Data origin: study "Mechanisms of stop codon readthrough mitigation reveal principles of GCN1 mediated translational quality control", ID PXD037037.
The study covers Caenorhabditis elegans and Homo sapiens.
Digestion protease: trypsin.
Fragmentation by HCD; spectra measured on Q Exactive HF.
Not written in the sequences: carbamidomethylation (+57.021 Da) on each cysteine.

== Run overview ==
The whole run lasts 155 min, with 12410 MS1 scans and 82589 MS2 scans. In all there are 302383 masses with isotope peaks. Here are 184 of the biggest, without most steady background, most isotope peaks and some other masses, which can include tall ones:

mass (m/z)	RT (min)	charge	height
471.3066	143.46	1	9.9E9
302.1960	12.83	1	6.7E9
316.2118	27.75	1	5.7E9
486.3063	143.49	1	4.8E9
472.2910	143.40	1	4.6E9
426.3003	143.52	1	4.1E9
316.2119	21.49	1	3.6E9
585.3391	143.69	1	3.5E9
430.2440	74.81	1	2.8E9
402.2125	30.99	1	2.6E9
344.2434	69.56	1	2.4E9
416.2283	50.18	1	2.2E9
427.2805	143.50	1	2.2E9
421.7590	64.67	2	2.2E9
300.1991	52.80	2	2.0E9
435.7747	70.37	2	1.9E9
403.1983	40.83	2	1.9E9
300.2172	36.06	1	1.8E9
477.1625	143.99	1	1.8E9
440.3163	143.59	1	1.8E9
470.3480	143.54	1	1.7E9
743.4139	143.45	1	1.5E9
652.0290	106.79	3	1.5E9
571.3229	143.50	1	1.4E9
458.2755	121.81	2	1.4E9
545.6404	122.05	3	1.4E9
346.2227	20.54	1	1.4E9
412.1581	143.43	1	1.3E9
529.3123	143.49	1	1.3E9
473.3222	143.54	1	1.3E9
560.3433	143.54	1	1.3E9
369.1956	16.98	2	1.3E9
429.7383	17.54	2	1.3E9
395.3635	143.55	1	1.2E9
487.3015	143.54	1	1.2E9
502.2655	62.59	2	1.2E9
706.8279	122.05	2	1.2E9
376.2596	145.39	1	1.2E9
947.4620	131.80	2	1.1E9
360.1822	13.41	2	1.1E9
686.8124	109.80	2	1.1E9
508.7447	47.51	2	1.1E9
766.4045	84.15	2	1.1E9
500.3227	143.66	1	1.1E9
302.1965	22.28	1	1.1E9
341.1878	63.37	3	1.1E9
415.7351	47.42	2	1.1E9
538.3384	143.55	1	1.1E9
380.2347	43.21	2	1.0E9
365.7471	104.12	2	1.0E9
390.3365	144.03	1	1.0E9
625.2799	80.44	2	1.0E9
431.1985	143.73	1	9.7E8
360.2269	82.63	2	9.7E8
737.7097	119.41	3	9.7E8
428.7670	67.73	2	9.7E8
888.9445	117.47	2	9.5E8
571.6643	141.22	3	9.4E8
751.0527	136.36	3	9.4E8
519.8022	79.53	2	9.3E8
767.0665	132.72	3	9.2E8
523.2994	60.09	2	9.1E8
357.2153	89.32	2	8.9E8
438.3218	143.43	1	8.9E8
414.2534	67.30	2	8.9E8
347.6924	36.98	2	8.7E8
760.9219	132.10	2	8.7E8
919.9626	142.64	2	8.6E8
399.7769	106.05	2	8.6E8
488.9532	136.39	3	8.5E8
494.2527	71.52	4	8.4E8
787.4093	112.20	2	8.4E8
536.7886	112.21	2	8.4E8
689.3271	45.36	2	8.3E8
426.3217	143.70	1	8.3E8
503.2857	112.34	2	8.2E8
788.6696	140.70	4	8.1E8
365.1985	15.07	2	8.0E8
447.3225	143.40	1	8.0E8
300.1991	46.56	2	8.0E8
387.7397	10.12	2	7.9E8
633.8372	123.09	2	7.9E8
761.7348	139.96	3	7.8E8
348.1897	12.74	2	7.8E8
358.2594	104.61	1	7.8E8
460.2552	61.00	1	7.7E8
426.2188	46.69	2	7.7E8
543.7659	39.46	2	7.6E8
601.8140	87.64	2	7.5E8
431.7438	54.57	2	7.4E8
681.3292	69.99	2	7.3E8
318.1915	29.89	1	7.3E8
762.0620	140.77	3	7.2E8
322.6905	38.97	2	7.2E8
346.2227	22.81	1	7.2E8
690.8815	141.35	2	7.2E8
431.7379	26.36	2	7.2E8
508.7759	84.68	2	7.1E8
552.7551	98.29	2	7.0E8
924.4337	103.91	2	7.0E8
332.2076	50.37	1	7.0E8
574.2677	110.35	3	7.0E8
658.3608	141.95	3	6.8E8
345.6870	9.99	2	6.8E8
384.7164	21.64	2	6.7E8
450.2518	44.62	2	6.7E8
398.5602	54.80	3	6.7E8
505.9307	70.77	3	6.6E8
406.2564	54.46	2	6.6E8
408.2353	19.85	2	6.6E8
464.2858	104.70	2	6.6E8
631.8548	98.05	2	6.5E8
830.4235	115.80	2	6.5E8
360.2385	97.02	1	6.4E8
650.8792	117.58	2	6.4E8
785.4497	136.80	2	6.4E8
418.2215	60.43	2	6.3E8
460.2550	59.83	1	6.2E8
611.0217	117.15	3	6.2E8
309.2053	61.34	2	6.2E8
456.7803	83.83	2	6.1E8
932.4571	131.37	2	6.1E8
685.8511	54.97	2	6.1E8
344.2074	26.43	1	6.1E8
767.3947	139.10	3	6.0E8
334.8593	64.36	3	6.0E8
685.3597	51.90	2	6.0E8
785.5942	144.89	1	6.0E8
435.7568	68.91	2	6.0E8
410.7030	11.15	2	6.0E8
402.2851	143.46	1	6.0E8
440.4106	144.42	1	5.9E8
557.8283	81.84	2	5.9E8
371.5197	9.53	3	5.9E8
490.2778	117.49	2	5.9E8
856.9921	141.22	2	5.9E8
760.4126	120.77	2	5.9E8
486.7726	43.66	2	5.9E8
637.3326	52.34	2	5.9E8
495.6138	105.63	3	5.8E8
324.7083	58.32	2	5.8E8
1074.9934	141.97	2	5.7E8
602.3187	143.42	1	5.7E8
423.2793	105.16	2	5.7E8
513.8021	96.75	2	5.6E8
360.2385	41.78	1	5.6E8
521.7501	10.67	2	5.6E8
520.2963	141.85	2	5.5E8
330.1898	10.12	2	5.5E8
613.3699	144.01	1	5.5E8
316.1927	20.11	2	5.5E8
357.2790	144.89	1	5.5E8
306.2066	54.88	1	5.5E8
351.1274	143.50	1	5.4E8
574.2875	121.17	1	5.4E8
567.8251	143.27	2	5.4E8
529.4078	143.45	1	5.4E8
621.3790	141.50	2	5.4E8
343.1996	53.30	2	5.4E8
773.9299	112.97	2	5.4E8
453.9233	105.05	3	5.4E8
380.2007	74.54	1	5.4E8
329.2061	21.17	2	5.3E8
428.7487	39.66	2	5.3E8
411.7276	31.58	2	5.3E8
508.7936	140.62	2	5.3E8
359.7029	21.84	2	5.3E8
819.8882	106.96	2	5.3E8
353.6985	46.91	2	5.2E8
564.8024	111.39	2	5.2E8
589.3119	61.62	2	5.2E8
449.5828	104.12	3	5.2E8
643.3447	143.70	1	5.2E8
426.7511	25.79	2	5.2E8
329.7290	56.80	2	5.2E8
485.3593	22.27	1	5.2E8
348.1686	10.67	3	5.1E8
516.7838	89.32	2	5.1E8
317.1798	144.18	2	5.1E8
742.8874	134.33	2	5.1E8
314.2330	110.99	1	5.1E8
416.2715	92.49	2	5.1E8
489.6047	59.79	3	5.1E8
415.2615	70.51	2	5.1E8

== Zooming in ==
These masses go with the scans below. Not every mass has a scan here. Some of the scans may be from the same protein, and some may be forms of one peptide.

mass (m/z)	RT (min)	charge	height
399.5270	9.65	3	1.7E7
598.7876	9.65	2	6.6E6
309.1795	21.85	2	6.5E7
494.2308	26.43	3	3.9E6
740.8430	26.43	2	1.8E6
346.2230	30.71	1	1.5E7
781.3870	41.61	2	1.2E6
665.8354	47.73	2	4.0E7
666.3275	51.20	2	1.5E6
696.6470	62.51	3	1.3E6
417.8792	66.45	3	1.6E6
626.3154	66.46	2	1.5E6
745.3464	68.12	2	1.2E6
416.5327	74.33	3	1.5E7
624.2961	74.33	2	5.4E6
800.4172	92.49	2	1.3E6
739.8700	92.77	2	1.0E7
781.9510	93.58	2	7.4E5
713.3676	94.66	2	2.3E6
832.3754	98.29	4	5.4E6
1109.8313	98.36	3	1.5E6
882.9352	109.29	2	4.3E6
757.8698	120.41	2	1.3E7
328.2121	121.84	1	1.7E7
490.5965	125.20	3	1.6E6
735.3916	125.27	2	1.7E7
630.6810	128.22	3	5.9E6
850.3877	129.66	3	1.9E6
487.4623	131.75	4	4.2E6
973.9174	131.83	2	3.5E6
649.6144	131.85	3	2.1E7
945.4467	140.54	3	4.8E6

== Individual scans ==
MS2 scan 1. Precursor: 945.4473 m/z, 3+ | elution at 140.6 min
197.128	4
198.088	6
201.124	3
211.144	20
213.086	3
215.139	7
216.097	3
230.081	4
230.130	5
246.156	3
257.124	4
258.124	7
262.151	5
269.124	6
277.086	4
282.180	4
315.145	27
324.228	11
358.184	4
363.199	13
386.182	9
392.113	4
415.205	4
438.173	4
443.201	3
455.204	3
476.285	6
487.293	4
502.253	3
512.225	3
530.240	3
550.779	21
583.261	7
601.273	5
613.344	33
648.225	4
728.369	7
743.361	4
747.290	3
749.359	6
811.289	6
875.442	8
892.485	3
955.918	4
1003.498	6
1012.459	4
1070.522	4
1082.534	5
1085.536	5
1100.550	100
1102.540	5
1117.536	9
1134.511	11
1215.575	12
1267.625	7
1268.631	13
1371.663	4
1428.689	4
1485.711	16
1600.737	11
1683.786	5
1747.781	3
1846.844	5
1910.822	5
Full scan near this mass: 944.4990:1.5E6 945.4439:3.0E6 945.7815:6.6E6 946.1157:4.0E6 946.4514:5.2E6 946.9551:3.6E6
Top hit: GAWAGSAPLIYM(ox)N(deam)GGGVDPGAFDHITSR
Chance of being right: 0.99
Protein: Putative serine protease pcp-1 (pcp-1, P34610)
Fragment assignments:
1100.550: y10
613.344: y5
315.145: b3
550.779: y10++
211.144: internal PL
1485.711: y15
363.199: y3
1215.575: y11
1600.737: y16
324.228: internal PLI
1117.536: y21++
386.182: b4
875.442: y7
258.124: internal AW
583.261: b7-H2O
728.369: y6
215.139: internal IT
476.285: y4
749.359: internal PLIYM(ox)N(deam)
1003.498: y9
198.088: internal AGS-H2O
1846.844: y18-CH4SO
1082.534: y10-H2O
1085.536: y21-CH4SO++
262.151: y2
1910.822: y18
230.130: y4-NH3++
601.273: b7
1428.689: y14
197.128: internal IT-H2O
743.361: y15++
487.293: internal PLIY
955.918: y18++
282.180: internal APL
1012.459: y19++
1371.663: y13
213.086: internal DP
512.225: b6-H2O
1747.781: y17
443.201: b5
530.240: b6
502.253: y9++
216.097: internal AGS

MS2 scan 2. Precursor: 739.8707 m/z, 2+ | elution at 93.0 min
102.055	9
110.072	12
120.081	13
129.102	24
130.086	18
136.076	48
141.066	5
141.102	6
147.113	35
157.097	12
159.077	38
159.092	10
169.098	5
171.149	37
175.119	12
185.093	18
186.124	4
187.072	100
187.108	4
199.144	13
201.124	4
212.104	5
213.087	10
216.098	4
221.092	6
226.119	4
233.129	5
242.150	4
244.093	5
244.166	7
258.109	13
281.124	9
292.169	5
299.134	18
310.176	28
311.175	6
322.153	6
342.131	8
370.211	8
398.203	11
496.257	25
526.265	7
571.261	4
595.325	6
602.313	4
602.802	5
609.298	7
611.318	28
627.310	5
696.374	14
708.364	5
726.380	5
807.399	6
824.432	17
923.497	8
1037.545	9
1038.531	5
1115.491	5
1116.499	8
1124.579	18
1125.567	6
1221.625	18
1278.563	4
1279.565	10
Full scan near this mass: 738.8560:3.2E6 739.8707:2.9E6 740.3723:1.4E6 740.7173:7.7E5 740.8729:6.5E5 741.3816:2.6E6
Top hit: DAAPSNVQTVWYK
Chance of being right: 0.99
Protein: Putative serine protease pcp-1 (pcp-1, P34610)
Fragment assignments:
187.072: b2
136.076: imm Y
159.077: a2
147.113: y1
310.176: y2
611.318: y10++
496.257: y3
129.102: y1-H2O
185.093: internal PS
130.086: y1-NH3
1221.625: y10
1124.579: y9
299.134: internal PSN
824.432: y6
696.374: y5
258.109: b3
157.097: internal PS-CO
398.203: internal PSNV
159.092: imm W
1037.545: y8
281.124: internal PSN-H2O
923.497: y7
526.265: internal PSNVQ
141.102: internal AP-CO
595.325: y4
807.399: y6-NH3
169.098: internal AP
602.802: y10-NH3++
292.169: y2-H2O
627.310: internal PSNVQT
201.124: internal TV
602.313: y10-H2O++

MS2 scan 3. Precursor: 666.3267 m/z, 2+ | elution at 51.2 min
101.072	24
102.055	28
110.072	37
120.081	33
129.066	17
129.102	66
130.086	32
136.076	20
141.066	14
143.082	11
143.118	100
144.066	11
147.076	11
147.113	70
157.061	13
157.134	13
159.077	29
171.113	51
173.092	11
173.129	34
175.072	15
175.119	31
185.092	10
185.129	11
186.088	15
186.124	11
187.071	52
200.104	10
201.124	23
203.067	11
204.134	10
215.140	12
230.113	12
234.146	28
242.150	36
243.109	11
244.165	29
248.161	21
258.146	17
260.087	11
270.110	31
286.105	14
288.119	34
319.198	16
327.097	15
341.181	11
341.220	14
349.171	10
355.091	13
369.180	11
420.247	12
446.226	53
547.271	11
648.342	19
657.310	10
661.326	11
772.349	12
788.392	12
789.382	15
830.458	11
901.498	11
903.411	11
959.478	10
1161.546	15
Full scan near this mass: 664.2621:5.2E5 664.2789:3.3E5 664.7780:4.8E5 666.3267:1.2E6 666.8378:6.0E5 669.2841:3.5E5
Top hit: GISDGLQNTPN(deam)SK
Chance of being right: 0.99
Protein: Protein tweety homolog (CELE_M28.8, Q21574)
Fragment assignments:
143.118: a2
147.113: y1
129.102: y1-H2O
446.226: y4
171.113: b2
130.086: y1-NH3
234.146: y2
101.072: imm Q
258.146: b3
1161.546: y11
789.382: y7
772.349: y7-NH3
547.271: y5
260.087: internal SDG
661.326: y6
349.171: y3
657.310: p-H2O++
959.478: y9

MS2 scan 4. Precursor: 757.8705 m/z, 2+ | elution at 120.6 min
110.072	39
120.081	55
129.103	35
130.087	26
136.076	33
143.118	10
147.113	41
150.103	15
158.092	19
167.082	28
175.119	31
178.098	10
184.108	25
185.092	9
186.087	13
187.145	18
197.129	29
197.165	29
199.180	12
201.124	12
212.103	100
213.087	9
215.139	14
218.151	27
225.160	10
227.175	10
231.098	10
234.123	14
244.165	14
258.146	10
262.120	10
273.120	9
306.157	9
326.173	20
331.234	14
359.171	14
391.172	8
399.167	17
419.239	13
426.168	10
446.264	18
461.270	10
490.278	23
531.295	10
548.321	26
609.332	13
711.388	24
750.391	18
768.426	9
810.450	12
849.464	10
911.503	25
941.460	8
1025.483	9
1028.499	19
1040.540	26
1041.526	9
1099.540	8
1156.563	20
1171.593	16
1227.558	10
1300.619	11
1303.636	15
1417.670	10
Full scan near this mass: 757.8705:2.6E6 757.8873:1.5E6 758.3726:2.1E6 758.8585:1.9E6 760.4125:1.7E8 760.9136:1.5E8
Top hit: PNFGASNAFYDIAK
Chance of being right: 0.99
Protein: Protein tweety homolog (CELE_M28.8, Q21574)
Fragment assignments:
212.103: b2
120.081: imm F
147.113: y1
129.103: y1-H2O
136.076: imm Y
218.151: y2
130.087: y1-NH3
184.108: a2
1156.563: y11
1028.499: y9
446.264: y4
399.167: b4-NH3
1303.636: y12
331.234: y3
359.171: b3
609.332: y5
201.124: y2-NH3
426.168: internal FYD
1417.670: y13
273.120: internal ASN
941.460: y8
1099.540: y10

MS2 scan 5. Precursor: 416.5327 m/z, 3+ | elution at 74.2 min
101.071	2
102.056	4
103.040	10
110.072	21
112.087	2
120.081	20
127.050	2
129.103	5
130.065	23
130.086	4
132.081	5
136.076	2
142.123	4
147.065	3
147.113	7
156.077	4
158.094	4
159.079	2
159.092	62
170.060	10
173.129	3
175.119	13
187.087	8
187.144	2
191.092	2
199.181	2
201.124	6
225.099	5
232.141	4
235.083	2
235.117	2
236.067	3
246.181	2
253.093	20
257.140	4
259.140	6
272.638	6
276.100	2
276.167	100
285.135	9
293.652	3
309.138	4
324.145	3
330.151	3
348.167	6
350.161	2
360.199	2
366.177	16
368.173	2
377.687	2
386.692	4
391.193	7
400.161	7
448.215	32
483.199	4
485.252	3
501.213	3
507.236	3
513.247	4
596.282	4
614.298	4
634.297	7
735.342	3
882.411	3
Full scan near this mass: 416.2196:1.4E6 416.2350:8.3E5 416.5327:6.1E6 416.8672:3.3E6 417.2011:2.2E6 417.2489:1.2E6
Top hit: LDHFTWGDTR
Chance of being right: 0.99
Protein: Putative serine protease pcp-1 (pcp-1, P34610)
Fragment assignments:
276.167: y2
159.092: imm W
448.215: y4
110.072: imm H
120.081: imm F
253.093: internal DH
366.177: b3
175.119: y1
285.135: internal HF
391.193: y3
634.297: y5
400.161: internal DHF
348.167: b3-H2O
259.140: y2-NH3
201.124: a2
225.099: internal DH-CO
309.138: y5-NH3++
513.247: b4
158.094: y1-NH3
596.282: b5-H2O
614.298: b5
257.140: internal HF-CO
882.411: y7
485.252: a4
735.342: y6
501.213: internal DHFT
112.087: imm R-NH3
368.173: y6++

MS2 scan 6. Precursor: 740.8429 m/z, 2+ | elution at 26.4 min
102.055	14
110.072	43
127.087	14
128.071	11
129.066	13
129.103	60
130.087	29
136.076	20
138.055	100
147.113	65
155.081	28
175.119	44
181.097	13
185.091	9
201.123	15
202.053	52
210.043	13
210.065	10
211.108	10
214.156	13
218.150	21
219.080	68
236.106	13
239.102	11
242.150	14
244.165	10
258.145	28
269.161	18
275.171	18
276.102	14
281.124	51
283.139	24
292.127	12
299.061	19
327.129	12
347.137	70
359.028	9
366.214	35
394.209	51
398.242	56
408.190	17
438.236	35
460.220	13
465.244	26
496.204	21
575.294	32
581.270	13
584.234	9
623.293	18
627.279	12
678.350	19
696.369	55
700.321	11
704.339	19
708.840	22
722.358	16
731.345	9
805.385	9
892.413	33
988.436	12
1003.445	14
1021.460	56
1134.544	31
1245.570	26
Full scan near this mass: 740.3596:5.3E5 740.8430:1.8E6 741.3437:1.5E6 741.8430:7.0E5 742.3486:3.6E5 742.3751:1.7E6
Top hit: AM(ox)QLESTEHYQK
Chance of being right: 0.99
Protein: ER membrane protein complex subunit 2 (emc-2, O76630)
Fragment assignments:
347.137: b3
219.080: b2
147.113: y1
129.103: y1-H2O
1021.460: y8
110.072: imm H
438.236: y3
892.413: y7
575.294: y4
1134.544: y9
130.087: y1-NH3
155.081: b2-CH4SO
258.145: y2-NH3
1245.570: y10-NH3
283.139: b3-CH4SO
708.840: p-CH4SO++
136.076: imm Y
704.339: y5
275.171: y2
623.293: y10-NH3++
1003.445: y8-H2O
102.055: imm E
460.220: b4
805.385: y6

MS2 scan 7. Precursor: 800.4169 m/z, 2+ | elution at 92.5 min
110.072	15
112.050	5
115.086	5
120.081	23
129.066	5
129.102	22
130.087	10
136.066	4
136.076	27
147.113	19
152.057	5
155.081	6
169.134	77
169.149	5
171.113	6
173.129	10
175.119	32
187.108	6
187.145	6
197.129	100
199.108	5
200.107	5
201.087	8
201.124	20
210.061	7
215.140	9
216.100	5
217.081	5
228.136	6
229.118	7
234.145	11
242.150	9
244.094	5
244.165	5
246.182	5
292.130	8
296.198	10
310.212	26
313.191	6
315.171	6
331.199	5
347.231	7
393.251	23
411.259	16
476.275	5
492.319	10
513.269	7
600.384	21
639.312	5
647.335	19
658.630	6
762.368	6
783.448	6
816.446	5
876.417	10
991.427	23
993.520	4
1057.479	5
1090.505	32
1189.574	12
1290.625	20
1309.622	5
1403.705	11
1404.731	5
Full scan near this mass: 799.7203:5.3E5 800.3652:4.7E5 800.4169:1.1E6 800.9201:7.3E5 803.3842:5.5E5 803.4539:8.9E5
Top hit: PVITVVDNDGNELSK
Chance of being right: 0.99
Protein: Mesocentin (dig-1, Q09165)
Fragment assignments:
197.129: b2
169.134: a2
1090.505: y10
310.212: b3
991.427: y9
393.251: b4-H2O
129.102: y1-H2O
201.124: internal TV
1290.625: y12
647.335: y6
147.113: y1
411.259: b4
1189.574: y11
1403.705: y13
234.145: y2
492.319: b5-H2O
130.087: y1-NH3
173.129: internal TV-CO
876.417: y8
215.140: internal IT
347.231: y3
762.368: y7
187.145: internal IT-CO
244.094: internal NE
216.100: internal NE-CO
476.275: y4

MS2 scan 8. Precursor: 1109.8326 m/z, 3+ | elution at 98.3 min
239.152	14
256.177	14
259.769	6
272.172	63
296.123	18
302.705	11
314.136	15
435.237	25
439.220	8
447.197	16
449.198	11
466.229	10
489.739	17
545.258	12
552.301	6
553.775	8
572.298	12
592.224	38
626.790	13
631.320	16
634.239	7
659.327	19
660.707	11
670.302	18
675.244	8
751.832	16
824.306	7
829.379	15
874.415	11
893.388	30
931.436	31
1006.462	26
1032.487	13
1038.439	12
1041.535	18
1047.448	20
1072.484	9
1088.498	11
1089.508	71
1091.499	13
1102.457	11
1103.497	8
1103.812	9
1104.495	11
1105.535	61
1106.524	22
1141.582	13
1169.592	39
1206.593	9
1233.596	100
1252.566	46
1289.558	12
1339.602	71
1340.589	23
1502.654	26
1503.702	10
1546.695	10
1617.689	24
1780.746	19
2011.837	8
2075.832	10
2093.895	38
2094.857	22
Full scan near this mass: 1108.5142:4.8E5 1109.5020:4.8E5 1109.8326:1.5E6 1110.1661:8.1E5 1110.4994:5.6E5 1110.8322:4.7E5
Top hit: VRPYDM(ox)DIVQPSEYDYSYGTGSQSHYPR selected as M+1
Chance of being right: 0.95
Protein: Protein tweety homolog (CELE_M28.8, Q21574)
Fragment assignments:
1233.596: b10
1089.508: y10
1339.602: y12
272.172: y2
1105.535: b9
1252.566: y11
1169.592: b10-CH4SO
592.224: internal PSEYD
2093.895: y18
931.436: y8
893.388: b7
1006.462: b8
1502.654: y13
435.237: y3
1617.689: y14
1047.448: y18++
659.327: y5
1780.746: y15
670.302: y12++
296.123: internal PSE-H2O
1041.535: b9-CH4SO
447.197: b7++
751.832: y13++
631.320: b5
314.136: internal PSE
829.379: b7-CH4SO
239.152: b2-NH3
256.177: b2
1032.487: y9
626.790: y11++
572.298: y4
545.258: y10++
1038.439: y18-H2O++
1088.498: b9-NH3
1102.457: y19-H2O++
874.415: y7
466.229: y8++
1546.695: b13
1072.484: y10-NH3
1103.812: p-NH3+++
1103.497: p-H2O+++

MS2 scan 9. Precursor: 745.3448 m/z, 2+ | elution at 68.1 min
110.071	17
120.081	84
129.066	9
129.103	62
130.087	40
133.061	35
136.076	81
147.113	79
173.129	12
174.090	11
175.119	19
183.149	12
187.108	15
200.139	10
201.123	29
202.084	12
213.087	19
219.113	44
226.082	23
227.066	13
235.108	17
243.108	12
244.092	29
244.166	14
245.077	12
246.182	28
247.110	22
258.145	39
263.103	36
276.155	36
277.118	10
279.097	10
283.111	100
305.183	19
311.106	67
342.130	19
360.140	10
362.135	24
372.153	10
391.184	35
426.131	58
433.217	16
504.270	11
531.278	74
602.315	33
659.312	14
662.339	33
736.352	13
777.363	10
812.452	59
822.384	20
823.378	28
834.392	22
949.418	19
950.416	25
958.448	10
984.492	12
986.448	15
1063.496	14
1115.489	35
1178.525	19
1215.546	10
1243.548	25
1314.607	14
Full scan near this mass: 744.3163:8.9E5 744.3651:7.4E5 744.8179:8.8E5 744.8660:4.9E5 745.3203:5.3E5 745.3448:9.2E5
Top hit: FDENGDPIAPEGTK
Chance of being right: 0.99
Protein: Mesocentin (dig-1, Q09165)
Fragment assignments:
120.081: imm F
147.113: y1
531.278: y5
129.103: y1-H2O
812.452: y8
130.087: y1-NH3
263.103: b2
602.315: y6
305.183: y3
235.108: a2
984.492: y10

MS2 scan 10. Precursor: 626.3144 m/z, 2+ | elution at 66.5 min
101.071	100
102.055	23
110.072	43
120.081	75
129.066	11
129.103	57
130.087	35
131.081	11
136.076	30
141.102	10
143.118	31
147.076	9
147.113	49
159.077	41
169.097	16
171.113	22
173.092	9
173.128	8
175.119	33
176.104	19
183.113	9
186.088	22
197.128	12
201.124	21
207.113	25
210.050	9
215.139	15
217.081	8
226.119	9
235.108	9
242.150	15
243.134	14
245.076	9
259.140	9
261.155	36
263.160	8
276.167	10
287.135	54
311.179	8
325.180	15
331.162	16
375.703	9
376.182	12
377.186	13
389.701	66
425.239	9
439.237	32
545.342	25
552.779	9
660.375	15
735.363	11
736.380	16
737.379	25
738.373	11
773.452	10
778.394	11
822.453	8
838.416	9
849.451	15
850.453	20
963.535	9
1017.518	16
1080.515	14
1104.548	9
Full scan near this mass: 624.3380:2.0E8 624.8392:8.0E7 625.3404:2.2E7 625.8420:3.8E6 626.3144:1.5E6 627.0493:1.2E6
Top hit: FSDEIDERLK
Chance of being right: 0.99
Protein: Peptidyl-prolyl cis-trans isomerase (cyn-12, Q18445)
Fragment assignments:
120.081: imm F
129.103: y1-H2O
147.113: y1
130.087: y1-NH3
207.113: a2
545.342: y4
102.055: imm E
1017.518: y8
660.375: y5
773.452: y6
552.779: y9++
1104.548: y9
235.108: b2

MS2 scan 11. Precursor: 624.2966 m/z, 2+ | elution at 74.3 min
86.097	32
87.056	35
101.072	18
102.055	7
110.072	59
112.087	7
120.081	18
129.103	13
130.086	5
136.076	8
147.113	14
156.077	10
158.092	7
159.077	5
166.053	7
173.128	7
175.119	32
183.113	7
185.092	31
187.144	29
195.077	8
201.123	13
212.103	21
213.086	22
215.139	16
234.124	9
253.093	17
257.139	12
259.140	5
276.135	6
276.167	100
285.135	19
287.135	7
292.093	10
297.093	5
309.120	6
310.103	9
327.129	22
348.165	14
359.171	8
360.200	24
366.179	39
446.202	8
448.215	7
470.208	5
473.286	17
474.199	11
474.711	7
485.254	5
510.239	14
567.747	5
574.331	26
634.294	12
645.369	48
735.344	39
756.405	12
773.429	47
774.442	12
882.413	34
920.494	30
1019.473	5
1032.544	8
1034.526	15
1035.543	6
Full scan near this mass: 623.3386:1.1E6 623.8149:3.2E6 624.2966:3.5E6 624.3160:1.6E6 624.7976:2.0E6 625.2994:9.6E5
The same neutral mass as scan 5, at another charge and at about the same time. Recurring here: that scan's b3, y1, y2, y4, y5, y6 and y7.
Top hit: LDHFTWGDTR
Chance of being right: 0.99
Protein: Putative serine protease pcp-1 (pcp-1, P34610)
Fragment assignments:
276.167: y2
110.072: imm H
366.179: b3
735.344: y6
882.413: y7
86.097: imm L/I
175.119: y1
120.081: imm F
510.239: y8++
348.165: b3-H2O
201.123: a2
634.294: y5
359.171: y6-H2O++
112.087: imm R-NH3
448.215: y4
158.092: y1-NH3
259.140: y2-NH3
1019.473: y8
567.747: y9++

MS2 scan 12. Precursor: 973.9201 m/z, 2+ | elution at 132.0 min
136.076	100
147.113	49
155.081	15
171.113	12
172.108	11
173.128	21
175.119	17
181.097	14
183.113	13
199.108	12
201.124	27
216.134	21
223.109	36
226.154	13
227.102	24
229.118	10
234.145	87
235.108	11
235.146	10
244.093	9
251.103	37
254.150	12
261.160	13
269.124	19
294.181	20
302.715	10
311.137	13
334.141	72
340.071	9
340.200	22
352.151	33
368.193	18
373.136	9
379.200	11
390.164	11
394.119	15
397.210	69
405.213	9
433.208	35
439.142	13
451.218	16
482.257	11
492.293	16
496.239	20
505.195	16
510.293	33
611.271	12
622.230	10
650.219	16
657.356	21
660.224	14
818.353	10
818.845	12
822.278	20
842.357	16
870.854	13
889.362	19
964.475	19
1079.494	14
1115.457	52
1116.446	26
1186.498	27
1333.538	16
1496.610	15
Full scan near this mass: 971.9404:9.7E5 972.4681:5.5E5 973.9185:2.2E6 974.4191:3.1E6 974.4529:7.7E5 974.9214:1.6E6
Top hit: SYTVYFAPEYDDSDFK
Chance of being right: 0.99
Protein: Mesocentin (dig-1, Q09165)
Fragment assignments:
136.076: imm Y
334.141: b3-H2O
1115.457: y9
147.113: y1
251.103: b2
223.109: a2
433.208: b4-H2O
352.151: b3
1186.498: y10
294.181: y2
496.239: y4
889.362: y7
505.195: internal PEYD
1333.538: y11
451.218: b4
1496.610: y12
611.271: y5
390.164: internal PEY

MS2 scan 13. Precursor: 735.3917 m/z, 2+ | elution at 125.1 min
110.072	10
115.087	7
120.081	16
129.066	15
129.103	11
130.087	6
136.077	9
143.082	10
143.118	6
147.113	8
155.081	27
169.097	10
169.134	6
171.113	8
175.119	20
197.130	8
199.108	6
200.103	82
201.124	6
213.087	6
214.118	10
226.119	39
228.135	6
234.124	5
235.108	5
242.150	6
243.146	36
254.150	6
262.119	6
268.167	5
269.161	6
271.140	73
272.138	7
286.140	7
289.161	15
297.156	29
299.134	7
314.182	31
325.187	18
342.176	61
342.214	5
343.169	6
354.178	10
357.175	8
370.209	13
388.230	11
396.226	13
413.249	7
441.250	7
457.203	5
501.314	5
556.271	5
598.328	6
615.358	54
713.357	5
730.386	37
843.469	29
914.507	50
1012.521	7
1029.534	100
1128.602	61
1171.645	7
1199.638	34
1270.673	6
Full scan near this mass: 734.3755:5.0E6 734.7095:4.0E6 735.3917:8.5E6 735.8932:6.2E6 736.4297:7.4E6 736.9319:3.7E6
Top hit: AGAAAVDAIDNLVNR
Chance of being right: 0.99
Protein: ER membrane protein complex subunit 2 (emc-2, O76630)
Fragment assignments:
1029.534: y9
200.103: b3
271.140: b4
342.176: b5
1128.602: y10
615.358: y5
914.507: y8
730.386: y6
243.146: a4
1199.638: y11
314.182: a5
843.469: y7
175.119: y1
129.066: b2
289.161: y2
388.230: y3
143.082: internal AA
214.118: internal VN
171.113: internal AV
357.175: internal AAVD
115.087: internal AA-CO
413.249: a6
286.140: internal AVD
441.250: b6
272.138: y2-NH3
143.118: internal AV-CO
1270.673: y12
228.135: internal NL
242.150: internal AAV
598.328: y5-NH3
556.271: b7
501.314: y4
713.357: y6-NH3

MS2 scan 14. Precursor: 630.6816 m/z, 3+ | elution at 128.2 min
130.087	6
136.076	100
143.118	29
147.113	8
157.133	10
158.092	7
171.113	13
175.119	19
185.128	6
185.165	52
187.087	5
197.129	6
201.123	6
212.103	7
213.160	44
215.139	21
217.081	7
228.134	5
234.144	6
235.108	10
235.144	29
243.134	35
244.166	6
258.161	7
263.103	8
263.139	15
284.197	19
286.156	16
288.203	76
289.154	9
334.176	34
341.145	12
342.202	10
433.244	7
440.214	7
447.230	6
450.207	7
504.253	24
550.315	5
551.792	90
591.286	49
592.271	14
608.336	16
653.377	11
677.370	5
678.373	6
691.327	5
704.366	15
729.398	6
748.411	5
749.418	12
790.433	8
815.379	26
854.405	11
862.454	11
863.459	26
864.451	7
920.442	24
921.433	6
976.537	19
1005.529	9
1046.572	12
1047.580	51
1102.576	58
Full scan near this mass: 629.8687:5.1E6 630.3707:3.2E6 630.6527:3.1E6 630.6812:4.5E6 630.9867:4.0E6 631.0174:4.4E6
Top hit: GIYVLEIPGSAHHLDLR
Chance of being right: 0.99
Protein: Putative serine protease pcp-1 (pcp-1, P34610)
Fragment assignments:
136.076: imm Y
551.792: y10++
288.203: y2
1102.576: y10
243.134: internal LE
334.176: b3
143.118: a2
235.144: internal YV-CO
215.139: internal LE-CO
175.119: y1
608.336: y11++
263.139: internal YV
171.113: b2
653.377: y5
342.202: internal VLE
1005.529: y9
790.433: y6
433.244: b4
158.092: y1-NH3
450.207: internal PGSAH
729.398: y13++
Probable second peptide in the scan: IVALNAQNFLR, charge 2, m/z 629.87; its peaks: b2 213.160, b3 284.197, y5 677.370, y6 748.411, y7 862.454, y9 1046.572

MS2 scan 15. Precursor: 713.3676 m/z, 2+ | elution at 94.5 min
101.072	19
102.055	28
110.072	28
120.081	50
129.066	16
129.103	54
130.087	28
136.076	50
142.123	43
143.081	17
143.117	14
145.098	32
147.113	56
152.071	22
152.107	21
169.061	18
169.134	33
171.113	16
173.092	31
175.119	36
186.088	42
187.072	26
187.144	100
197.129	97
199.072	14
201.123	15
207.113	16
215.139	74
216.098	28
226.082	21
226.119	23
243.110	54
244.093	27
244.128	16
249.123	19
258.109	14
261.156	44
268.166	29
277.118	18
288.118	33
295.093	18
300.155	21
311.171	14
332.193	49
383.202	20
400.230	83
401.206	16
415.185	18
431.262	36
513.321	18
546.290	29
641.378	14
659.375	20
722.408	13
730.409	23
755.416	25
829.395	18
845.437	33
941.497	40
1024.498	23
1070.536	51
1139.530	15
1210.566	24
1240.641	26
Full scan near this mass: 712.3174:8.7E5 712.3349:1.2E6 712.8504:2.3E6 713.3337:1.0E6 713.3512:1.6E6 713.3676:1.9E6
Top hit: GQGIEWNQLPQR
Chance of being right: 0.99
Protein: Uncharacterized protein (oxy-5, A7DT45)
Fragment assignments:
400.230: y3
243.110: b3
1070.536: y8
186.088: b2
941.497: y7
175.119: y1
102.055: imm E
1240.641: y10
755.416: y6
226.082: b3-NH3
300.155: internal GIE
383.202: y3-NH3
101.072: imm Q
169.061: b2-NH3
513.321: y4
641.378: y5

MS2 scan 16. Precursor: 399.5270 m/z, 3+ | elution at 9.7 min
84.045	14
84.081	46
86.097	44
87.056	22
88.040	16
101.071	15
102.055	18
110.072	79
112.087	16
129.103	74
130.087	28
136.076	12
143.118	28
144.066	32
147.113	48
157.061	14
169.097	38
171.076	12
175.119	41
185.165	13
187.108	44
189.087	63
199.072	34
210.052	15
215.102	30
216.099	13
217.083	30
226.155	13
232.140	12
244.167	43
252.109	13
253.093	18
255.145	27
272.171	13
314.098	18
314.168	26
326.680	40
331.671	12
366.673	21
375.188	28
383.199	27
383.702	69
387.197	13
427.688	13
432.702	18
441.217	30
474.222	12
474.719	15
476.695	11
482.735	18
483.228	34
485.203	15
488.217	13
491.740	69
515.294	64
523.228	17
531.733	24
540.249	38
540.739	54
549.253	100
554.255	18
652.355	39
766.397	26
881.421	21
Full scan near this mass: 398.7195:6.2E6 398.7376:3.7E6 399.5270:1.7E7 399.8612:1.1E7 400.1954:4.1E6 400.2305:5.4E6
Top hit: VDTDNHDRPK
Chance of being right: 0.99
Protein: Peptidyl-prolyl cis-trans isomerase (cyn-12, Q18445)
Fragment assignments:
549.253: y9++
110.072: imm H
129.103: y1-H2O
383.702: y6++
491.740: y8++
515.294: y4
189.087: internal DT-CO
540.739: y9-NH3++
147.113: y1
84.081: imm K-NH3
187.108: a2
244.167: y2
326.680: y5++
652.355: y5
540.249: y9-H2O++
483.228: y8-NH3++
199.072: internal DT-H2O
215.102: b2
217.083: internal DT
441.217: y7++
375.188: y6-NH3++
130.087: y1-NH3
766.397: y6
87.056: imm N
881.421: y7
253.093: internal HD
482.735: y8-H2O++
432.702: y7-NH3++
112.087: imm R-NH3
88.040: imm D
252.109: internal NH
226.155: y2-H2O

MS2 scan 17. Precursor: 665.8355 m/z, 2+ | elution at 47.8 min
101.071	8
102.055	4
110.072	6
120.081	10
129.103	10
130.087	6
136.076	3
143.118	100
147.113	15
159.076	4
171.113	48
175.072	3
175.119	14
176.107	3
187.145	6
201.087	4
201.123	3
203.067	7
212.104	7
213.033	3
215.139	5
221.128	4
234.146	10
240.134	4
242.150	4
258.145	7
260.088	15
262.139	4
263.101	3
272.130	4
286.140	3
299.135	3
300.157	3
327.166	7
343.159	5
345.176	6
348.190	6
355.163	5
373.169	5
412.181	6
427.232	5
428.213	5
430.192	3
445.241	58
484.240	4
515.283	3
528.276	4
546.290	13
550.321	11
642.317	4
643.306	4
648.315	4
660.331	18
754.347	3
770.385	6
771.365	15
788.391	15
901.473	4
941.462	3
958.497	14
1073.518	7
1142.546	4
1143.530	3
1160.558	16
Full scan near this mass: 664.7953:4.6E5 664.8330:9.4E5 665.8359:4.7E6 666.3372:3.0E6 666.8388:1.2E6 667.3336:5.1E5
Against scan 3, this peptide measures about 0.98 Da lighter. Recurring here: scan 3's b2, b3, y1 and y2. Shifted by that mass: scan 3's y3 to 348.190, y4 to 445.241, y5 to 546.290, y6 to 660.331, y7 to 788.391.
Top hit: GISDGLQNTPNSK
Chance of being right: 0.99
Protein: Protein tweety homolog (CELE_M28.8, Q21574)
Fragment assignments:
143.118: a2
445.241: y4
171.113: b2
660.331: y6
1160.558: y11
788.391: y7
260.088: internal SDG
771.365: y7-NH3
147.113: y1
958.497: y9
546.290: y5
129.103: y1-H2O
234.146: y2
101.071: imm Q
258.145: b3
1073.518: y10
203.067: internal SD
212.104: internal PN
348.190: y3
130.087: y1-NH3
770.385: y7-H2O
345.176: a4
412.181: b5-H2O
428.213: y4-NH3
355.163: b4-H2O
427.232: y4-H2O
373.169: b4
642.317: y6-H2O
643.306: y6-NH3
242.150: internal LQ
901.473: y8
1142.546: y11-H2O
240.134: b3-H2O
528.276: y5-H2O
299.135: internal PNS
1143.530: y11-NH3
430.192: b5
201.123: internal IS
286.140: internal DGL
941.462: y9-NH3
175.072: internal SD-CO

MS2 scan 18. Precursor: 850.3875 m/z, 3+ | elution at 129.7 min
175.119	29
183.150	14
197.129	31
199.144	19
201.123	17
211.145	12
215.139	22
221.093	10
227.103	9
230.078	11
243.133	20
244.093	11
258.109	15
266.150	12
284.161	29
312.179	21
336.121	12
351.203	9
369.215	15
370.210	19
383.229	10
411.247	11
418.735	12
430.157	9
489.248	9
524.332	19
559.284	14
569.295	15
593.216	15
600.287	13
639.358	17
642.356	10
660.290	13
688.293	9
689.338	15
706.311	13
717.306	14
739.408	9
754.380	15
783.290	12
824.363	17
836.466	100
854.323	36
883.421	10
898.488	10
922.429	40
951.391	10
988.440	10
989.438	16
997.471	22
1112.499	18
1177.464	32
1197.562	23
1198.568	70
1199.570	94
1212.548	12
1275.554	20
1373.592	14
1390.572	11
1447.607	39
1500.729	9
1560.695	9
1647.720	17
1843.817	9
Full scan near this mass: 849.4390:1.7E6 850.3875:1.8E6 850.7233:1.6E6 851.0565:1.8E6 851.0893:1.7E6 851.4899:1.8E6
Top hit: YGDGAEIPVSLGDYDNEDDLVHR
Chance of being right: 0.99
Protein: Mesocentin (dig-1, Q09165)
Fragment assignments:
922.429: y16++
1447.607: y12
175.119: y1
284.161: internal PVS
997.471: y8
312.179: y2
1275.554: y10
524.332: y4
1112.499: y9
1647.720: y14
824.363: y14++
639.358: y5
989.438: b10
593.216: b6
258.109: internal GAE
569.295: internal PVSLGD
754.380: y6
706.311: b7
336.121: b3
266.150: internal PVS-H2O
1390.572: y11
230.078: internal GDG
411.247: y3
244.093: internal DGA
883.421: y7
221.093: b2
1843.817: y16
1560.695: y13
688.293: b7-H2O

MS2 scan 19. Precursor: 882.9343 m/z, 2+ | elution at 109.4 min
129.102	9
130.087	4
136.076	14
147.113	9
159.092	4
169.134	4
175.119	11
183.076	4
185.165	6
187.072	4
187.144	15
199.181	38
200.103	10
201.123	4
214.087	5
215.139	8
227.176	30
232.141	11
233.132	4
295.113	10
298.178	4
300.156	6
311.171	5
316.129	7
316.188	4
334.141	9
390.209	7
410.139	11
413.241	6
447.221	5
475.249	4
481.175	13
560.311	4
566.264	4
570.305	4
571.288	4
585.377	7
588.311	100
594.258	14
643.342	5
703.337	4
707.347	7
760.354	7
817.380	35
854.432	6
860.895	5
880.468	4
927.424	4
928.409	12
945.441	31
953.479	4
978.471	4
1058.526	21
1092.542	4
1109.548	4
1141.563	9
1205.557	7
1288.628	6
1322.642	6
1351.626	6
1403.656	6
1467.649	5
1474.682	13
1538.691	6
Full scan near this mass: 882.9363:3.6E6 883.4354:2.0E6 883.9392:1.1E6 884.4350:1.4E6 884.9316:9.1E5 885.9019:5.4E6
Top hit: IIADFM(ox)IQGGDPTGTGR
Chance of being right: 0.99
Protein: Peptidyl-prolyl cis-trans isomerase (cyn-12, Q18445)
Fragment assignments:
588.311: y6
199.181: a2
817.380: y9
945.441: y10
227.176: b2
1058.526: y11
481.175: internal ADFM(ox)
928.409: y10-NH3
175.119: y1
410.139: internal DFM(ox)
232.141: y2
295.113: internal FM(ox)
334.141: internal ADF
1141.563: y12-CH4SO
390.209: y4
1205.557: y12
707.347: b6
760.354: y8
300.156: internal IAD
413.241: b4
1288.628: y13-CH4SO
1538.691: y15
1403.656: y14-CH4SO
643.342: b6-CH4SO
447.221: internal IADF
1467.649: y14
570.305: y6-H2O
571.288: y6-NH3
927.424: y10-H2O
560.311: b5
703.337: y7
187.072: internal AD

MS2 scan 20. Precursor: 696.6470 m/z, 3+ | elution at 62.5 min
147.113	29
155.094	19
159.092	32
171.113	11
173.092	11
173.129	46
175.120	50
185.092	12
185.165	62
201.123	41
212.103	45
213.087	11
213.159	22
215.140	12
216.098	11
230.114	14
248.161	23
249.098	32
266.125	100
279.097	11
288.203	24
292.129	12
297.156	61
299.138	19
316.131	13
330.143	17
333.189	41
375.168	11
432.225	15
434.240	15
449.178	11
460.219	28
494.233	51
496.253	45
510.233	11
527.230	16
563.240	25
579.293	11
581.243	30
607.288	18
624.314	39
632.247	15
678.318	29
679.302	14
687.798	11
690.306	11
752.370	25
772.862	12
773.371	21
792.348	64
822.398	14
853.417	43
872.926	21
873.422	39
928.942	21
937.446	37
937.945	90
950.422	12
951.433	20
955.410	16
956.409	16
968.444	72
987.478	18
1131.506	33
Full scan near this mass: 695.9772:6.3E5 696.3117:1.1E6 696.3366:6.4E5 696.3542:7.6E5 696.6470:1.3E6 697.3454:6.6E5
Top hit: HQPMSPNYYDTQQYGTR selected as M+2
Chance of being right: 0.99
Protein: Protein tweety homolog (CELE_M28.8, Q21574)
Fragment assignments:
266.125: b2
968.444: y8
792.348: b7
175.120: y1
496.253: y4
853.417: y7
333.189: y3
624.314: y5
1131.506: y9
249.098: b2-NH3
563.240: b5-H2O
752.370: y6
299.138: internal SPN
607.288: y5-NH3
956.409: b16++
955.410: b8
527.230: internal PMSPN
316.131: internal PMS
375.168: internal PNY
690.306: p-NH3+++

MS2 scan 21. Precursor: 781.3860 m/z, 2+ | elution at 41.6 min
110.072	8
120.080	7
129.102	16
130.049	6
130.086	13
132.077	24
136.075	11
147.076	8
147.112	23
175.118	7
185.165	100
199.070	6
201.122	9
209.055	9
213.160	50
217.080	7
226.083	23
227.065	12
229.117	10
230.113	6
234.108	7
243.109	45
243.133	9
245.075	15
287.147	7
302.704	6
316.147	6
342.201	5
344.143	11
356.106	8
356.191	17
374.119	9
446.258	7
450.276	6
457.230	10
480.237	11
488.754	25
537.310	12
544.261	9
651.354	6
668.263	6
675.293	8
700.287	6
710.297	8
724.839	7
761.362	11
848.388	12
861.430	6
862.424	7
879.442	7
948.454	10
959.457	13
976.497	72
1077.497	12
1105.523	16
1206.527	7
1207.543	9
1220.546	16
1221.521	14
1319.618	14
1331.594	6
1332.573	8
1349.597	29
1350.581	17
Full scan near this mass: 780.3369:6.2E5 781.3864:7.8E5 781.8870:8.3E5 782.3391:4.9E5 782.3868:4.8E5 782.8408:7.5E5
Top hit: LVEDEPNNNSFRK
Chance of being right: 0.99
Protein: ER membrane protein complex subunit 2 (emc-2, O76630)
Fragment assignments:
185.165: a2
976.497: y8
213.160: b2
1349.597: y11
488.754: y8++
147.112: y1
1220.546: y10
1105.523: y9
129.102: y1-H2O
245.075: internal ED
959.457: y8-NH3
130.086: y1-NH3
537.310: y4
227.065: internal ED-H2O
344.143: internal VED
480.237: y8-NH3++
457.230: b4
229.117: internal VE
544.261: y9-H2O++
201.122: internal VE-CO
374.119: internal EDE
1332.573: y11-NH3
356.106: internal EDE-H2O
217.080: internal ED-CO
879.442: y7
120.080: imm F
724.839: y12++
862.424: y7-NH3
450.276: y3
1331.594: y11-H2O
861.430: y7-H2O
651.354: y5
342.201: b3
Probable second peptide in the scan: NQLEESGEQTEAVK, charge 2, m/z 781.37; its peaks: b2 243.109, b3 356.191, y4 446.258, y9 948.454, y10 1077.497, y12 1319.618

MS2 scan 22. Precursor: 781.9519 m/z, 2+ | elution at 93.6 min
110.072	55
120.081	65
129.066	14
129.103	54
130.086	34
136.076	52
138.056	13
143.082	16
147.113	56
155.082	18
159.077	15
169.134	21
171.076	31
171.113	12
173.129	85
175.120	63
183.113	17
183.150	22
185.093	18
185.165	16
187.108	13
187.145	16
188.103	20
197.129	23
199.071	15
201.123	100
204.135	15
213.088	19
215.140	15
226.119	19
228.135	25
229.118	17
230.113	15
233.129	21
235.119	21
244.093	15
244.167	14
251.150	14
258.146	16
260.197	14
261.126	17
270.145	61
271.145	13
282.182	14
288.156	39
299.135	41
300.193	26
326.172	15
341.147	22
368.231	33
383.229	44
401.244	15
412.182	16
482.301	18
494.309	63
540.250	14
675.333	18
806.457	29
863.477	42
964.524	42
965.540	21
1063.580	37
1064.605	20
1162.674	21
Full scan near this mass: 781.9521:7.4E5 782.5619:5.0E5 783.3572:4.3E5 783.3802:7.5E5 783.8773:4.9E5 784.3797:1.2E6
Top hit: TVSIVVTGPGSAPHLK
Chance of being right: 0.99
Protein: Mesocentin (dig-1, Q09165)
Fragment assignments:
201.123: b2
173.129: a2
494.309: y4
270.145: b3-H2O
147.113: y1
110.072: imm H
129.103: y1-H2O
383.229: b4-H2O
863.477: y9
964.524: y10
299.135: internal GPGS
288.156: b3
1063.580: y11
130.086: y1-NH3
806.457: y8
300.193: internal VSI
1162.674: y12
235.119: internal PH
155.082: internal GP
482.301: b5-H2O
183.113: b2-H2O
258.146: internal VTG
401.244: b4
159.077: internal TG
260.197: y2
282.182: internal VSI-H2O
251.150: internal HL
187.108: internal VS

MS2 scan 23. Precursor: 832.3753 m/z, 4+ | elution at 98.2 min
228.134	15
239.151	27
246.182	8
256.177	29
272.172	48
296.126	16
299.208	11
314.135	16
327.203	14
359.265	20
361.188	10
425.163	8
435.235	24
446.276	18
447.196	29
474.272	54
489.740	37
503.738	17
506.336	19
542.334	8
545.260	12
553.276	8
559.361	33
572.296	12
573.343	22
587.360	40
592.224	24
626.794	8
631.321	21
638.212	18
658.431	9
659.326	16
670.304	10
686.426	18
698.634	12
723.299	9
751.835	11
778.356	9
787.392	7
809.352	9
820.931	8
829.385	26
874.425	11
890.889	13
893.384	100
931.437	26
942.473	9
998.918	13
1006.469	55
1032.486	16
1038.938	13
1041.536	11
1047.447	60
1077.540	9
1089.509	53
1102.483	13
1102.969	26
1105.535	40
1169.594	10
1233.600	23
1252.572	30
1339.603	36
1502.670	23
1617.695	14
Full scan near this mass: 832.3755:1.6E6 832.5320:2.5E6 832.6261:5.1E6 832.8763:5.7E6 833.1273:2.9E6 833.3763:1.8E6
Top hit: VRPYDM(ox)DIVQPSEYDYSYGTGSQSHYPR
Chance of being right: 0.99
Protein: Protein tweety homolog (CELE_M28.8, Q21574)
Fragment assignments:
893.384: b7
1047.447: y18++
1006.469: b8
1089.509: y10
272.172: y2
1105.535: b9
1339.603: y12
1252.572: y11
256.177: b2
447.196: b7++
239.151: b2-NH3
829.385: b7-CH4SO
931.437: y8
1102.969: y19-NH3++
435.235: y3
592.224: internal PSEYD
1233.600: b10
1502.670: y13
631.321: b5
638.212: internal PYDM(ox)D
503.738: b8++
296.126: internal PSE-H2O
659.326: y5
314.135: internal PSE
1032.486: y9
228.134: internal VQ
1617.695: y14
890.889: y15++
998.918: y17++
1038.938: y18-NH3++
572.296: y4
545.260: y10++
698.634: y18+++
751.835: y13++
1041.536: b9-CH4SO
874.425: y7
1169.594: b10-CH4SO
670.304: y12++
1077.540: a9
942.473: b8-CH4SO
778.356: b6
809.352: y14++
553.276: b9++
626.794: y11++
787.392: y6

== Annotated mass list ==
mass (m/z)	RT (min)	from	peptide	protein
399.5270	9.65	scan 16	VDTDNHDRPK	cyn-12
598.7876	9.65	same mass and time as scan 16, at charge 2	VDTDNHDRPK	cyn-12
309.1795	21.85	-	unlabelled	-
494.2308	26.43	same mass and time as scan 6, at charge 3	AM(ox)QLESTEHYQK	emc-2
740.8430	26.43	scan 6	AM(ox)QLESTEHYQK	emc-2
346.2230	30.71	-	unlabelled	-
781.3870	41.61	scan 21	LVEDEPNNNSFRK	emc-2
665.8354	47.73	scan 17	GISDGLQNTPNSK	Protein tweety homolog (Q21574)
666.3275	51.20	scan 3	GISDGLQNTPN(deam)SK	Protein tweety homolog (Q21574)
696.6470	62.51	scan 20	HQPMSPNYYDTQQYGTR selected as M+2	Protein tweety homolog (Q21574)
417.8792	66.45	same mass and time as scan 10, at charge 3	FSDEIDERLK	cyn-12
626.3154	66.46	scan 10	FSDEIDERLK	cyn-12
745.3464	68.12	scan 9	FDENGDPIAPEGTK	dig-1
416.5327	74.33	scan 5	LDHFTWGDTR	pcp-1
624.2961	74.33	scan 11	LDHFTWGDTR	pcp-1
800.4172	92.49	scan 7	PVITVVDNDGNELSK	dig-1
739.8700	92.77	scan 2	DAAPSNVQTVWYK	pcp-1
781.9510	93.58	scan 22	TVSIVVTGPGSAPHLK	dig-1
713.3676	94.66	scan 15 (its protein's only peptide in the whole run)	GQGIEWNQLPQR	oxy-5 (rests on one peptide)
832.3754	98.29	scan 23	VRPYDM(ox)DIVQPSEYDYSYGTGSQSHYPR	Protein tweety homolog (Q21574)
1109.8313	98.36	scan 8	VRPYDM(ox)DIVQPSEYDYSYGTGSQSHYPR selected as M+1	Protein tweety homolog (Q21574)
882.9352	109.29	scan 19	IIADFM(ox)IQGGDPTGTGR	cyn-12
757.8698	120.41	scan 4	PNFGASNAFYDIAK	Protein tweety homolog (Q21574)
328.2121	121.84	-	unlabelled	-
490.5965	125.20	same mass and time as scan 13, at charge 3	AGAAAVDAIDNLVNR	emc-2
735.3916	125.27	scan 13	AGAAAVDAIDNLVNR	emc-2
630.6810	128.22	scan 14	GIYVLEIPGSAHHLDLR	pcp-1
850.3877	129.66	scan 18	YGDGAEIPVSLGDYDNEDDLVHR	dig-1
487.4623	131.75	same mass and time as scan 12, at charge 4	SYTVYFAPEYDDSDFK	dig-1
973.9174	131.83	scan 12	SYTVYFAPEYDDSDFK	dig-1
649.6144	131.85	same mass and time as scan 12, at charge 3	SYTVYFAPEYDDSDFK	dig-1
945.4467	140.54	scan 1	GAWAGSAPLIYM(ox)N(deam)GGGVDPGAFDHITSR	pcp-1

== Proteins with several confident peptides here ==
- Scans 1, 2, 5, 11 and 14: 4 peptides of Putative serine protease pcp-1 (pcp-1, P34610). These scans cover residues 35-47, 51-60, 196-223 and 468-484 of its 565 residues.
- Scans 3, 4, 8, 17, 20 and 23: 4 peptides of Protein tweety homolog (CELE_M28.8, Q21574). These scans cover residues 38-64, 754-781 and 790-806 of its 831 residues.
- Scans 6, 13 and 21: 3 peptides of ER membrane protein complex subunit 2 (emc-2, O76630). These scans cover residues 93-104, 112-124 and 251-265 of its 294 residues.
- Scans 7, 9, 12, 18 and 22: 5 peptides of Mesocentin (dig-1, Q09165). These scans cover residues 386-401, 1127-1142, 2214-2227, 6835-6849 and 12212-12234 of its 13100 residues.
- Scans 10, 16 and 19: 3 peptides of Peptidyl-prolyl cis-trans isomerase (cyn-12, Q18445). These scans cover residues 54-70, 80-89 and 143-152 of its 169 residues.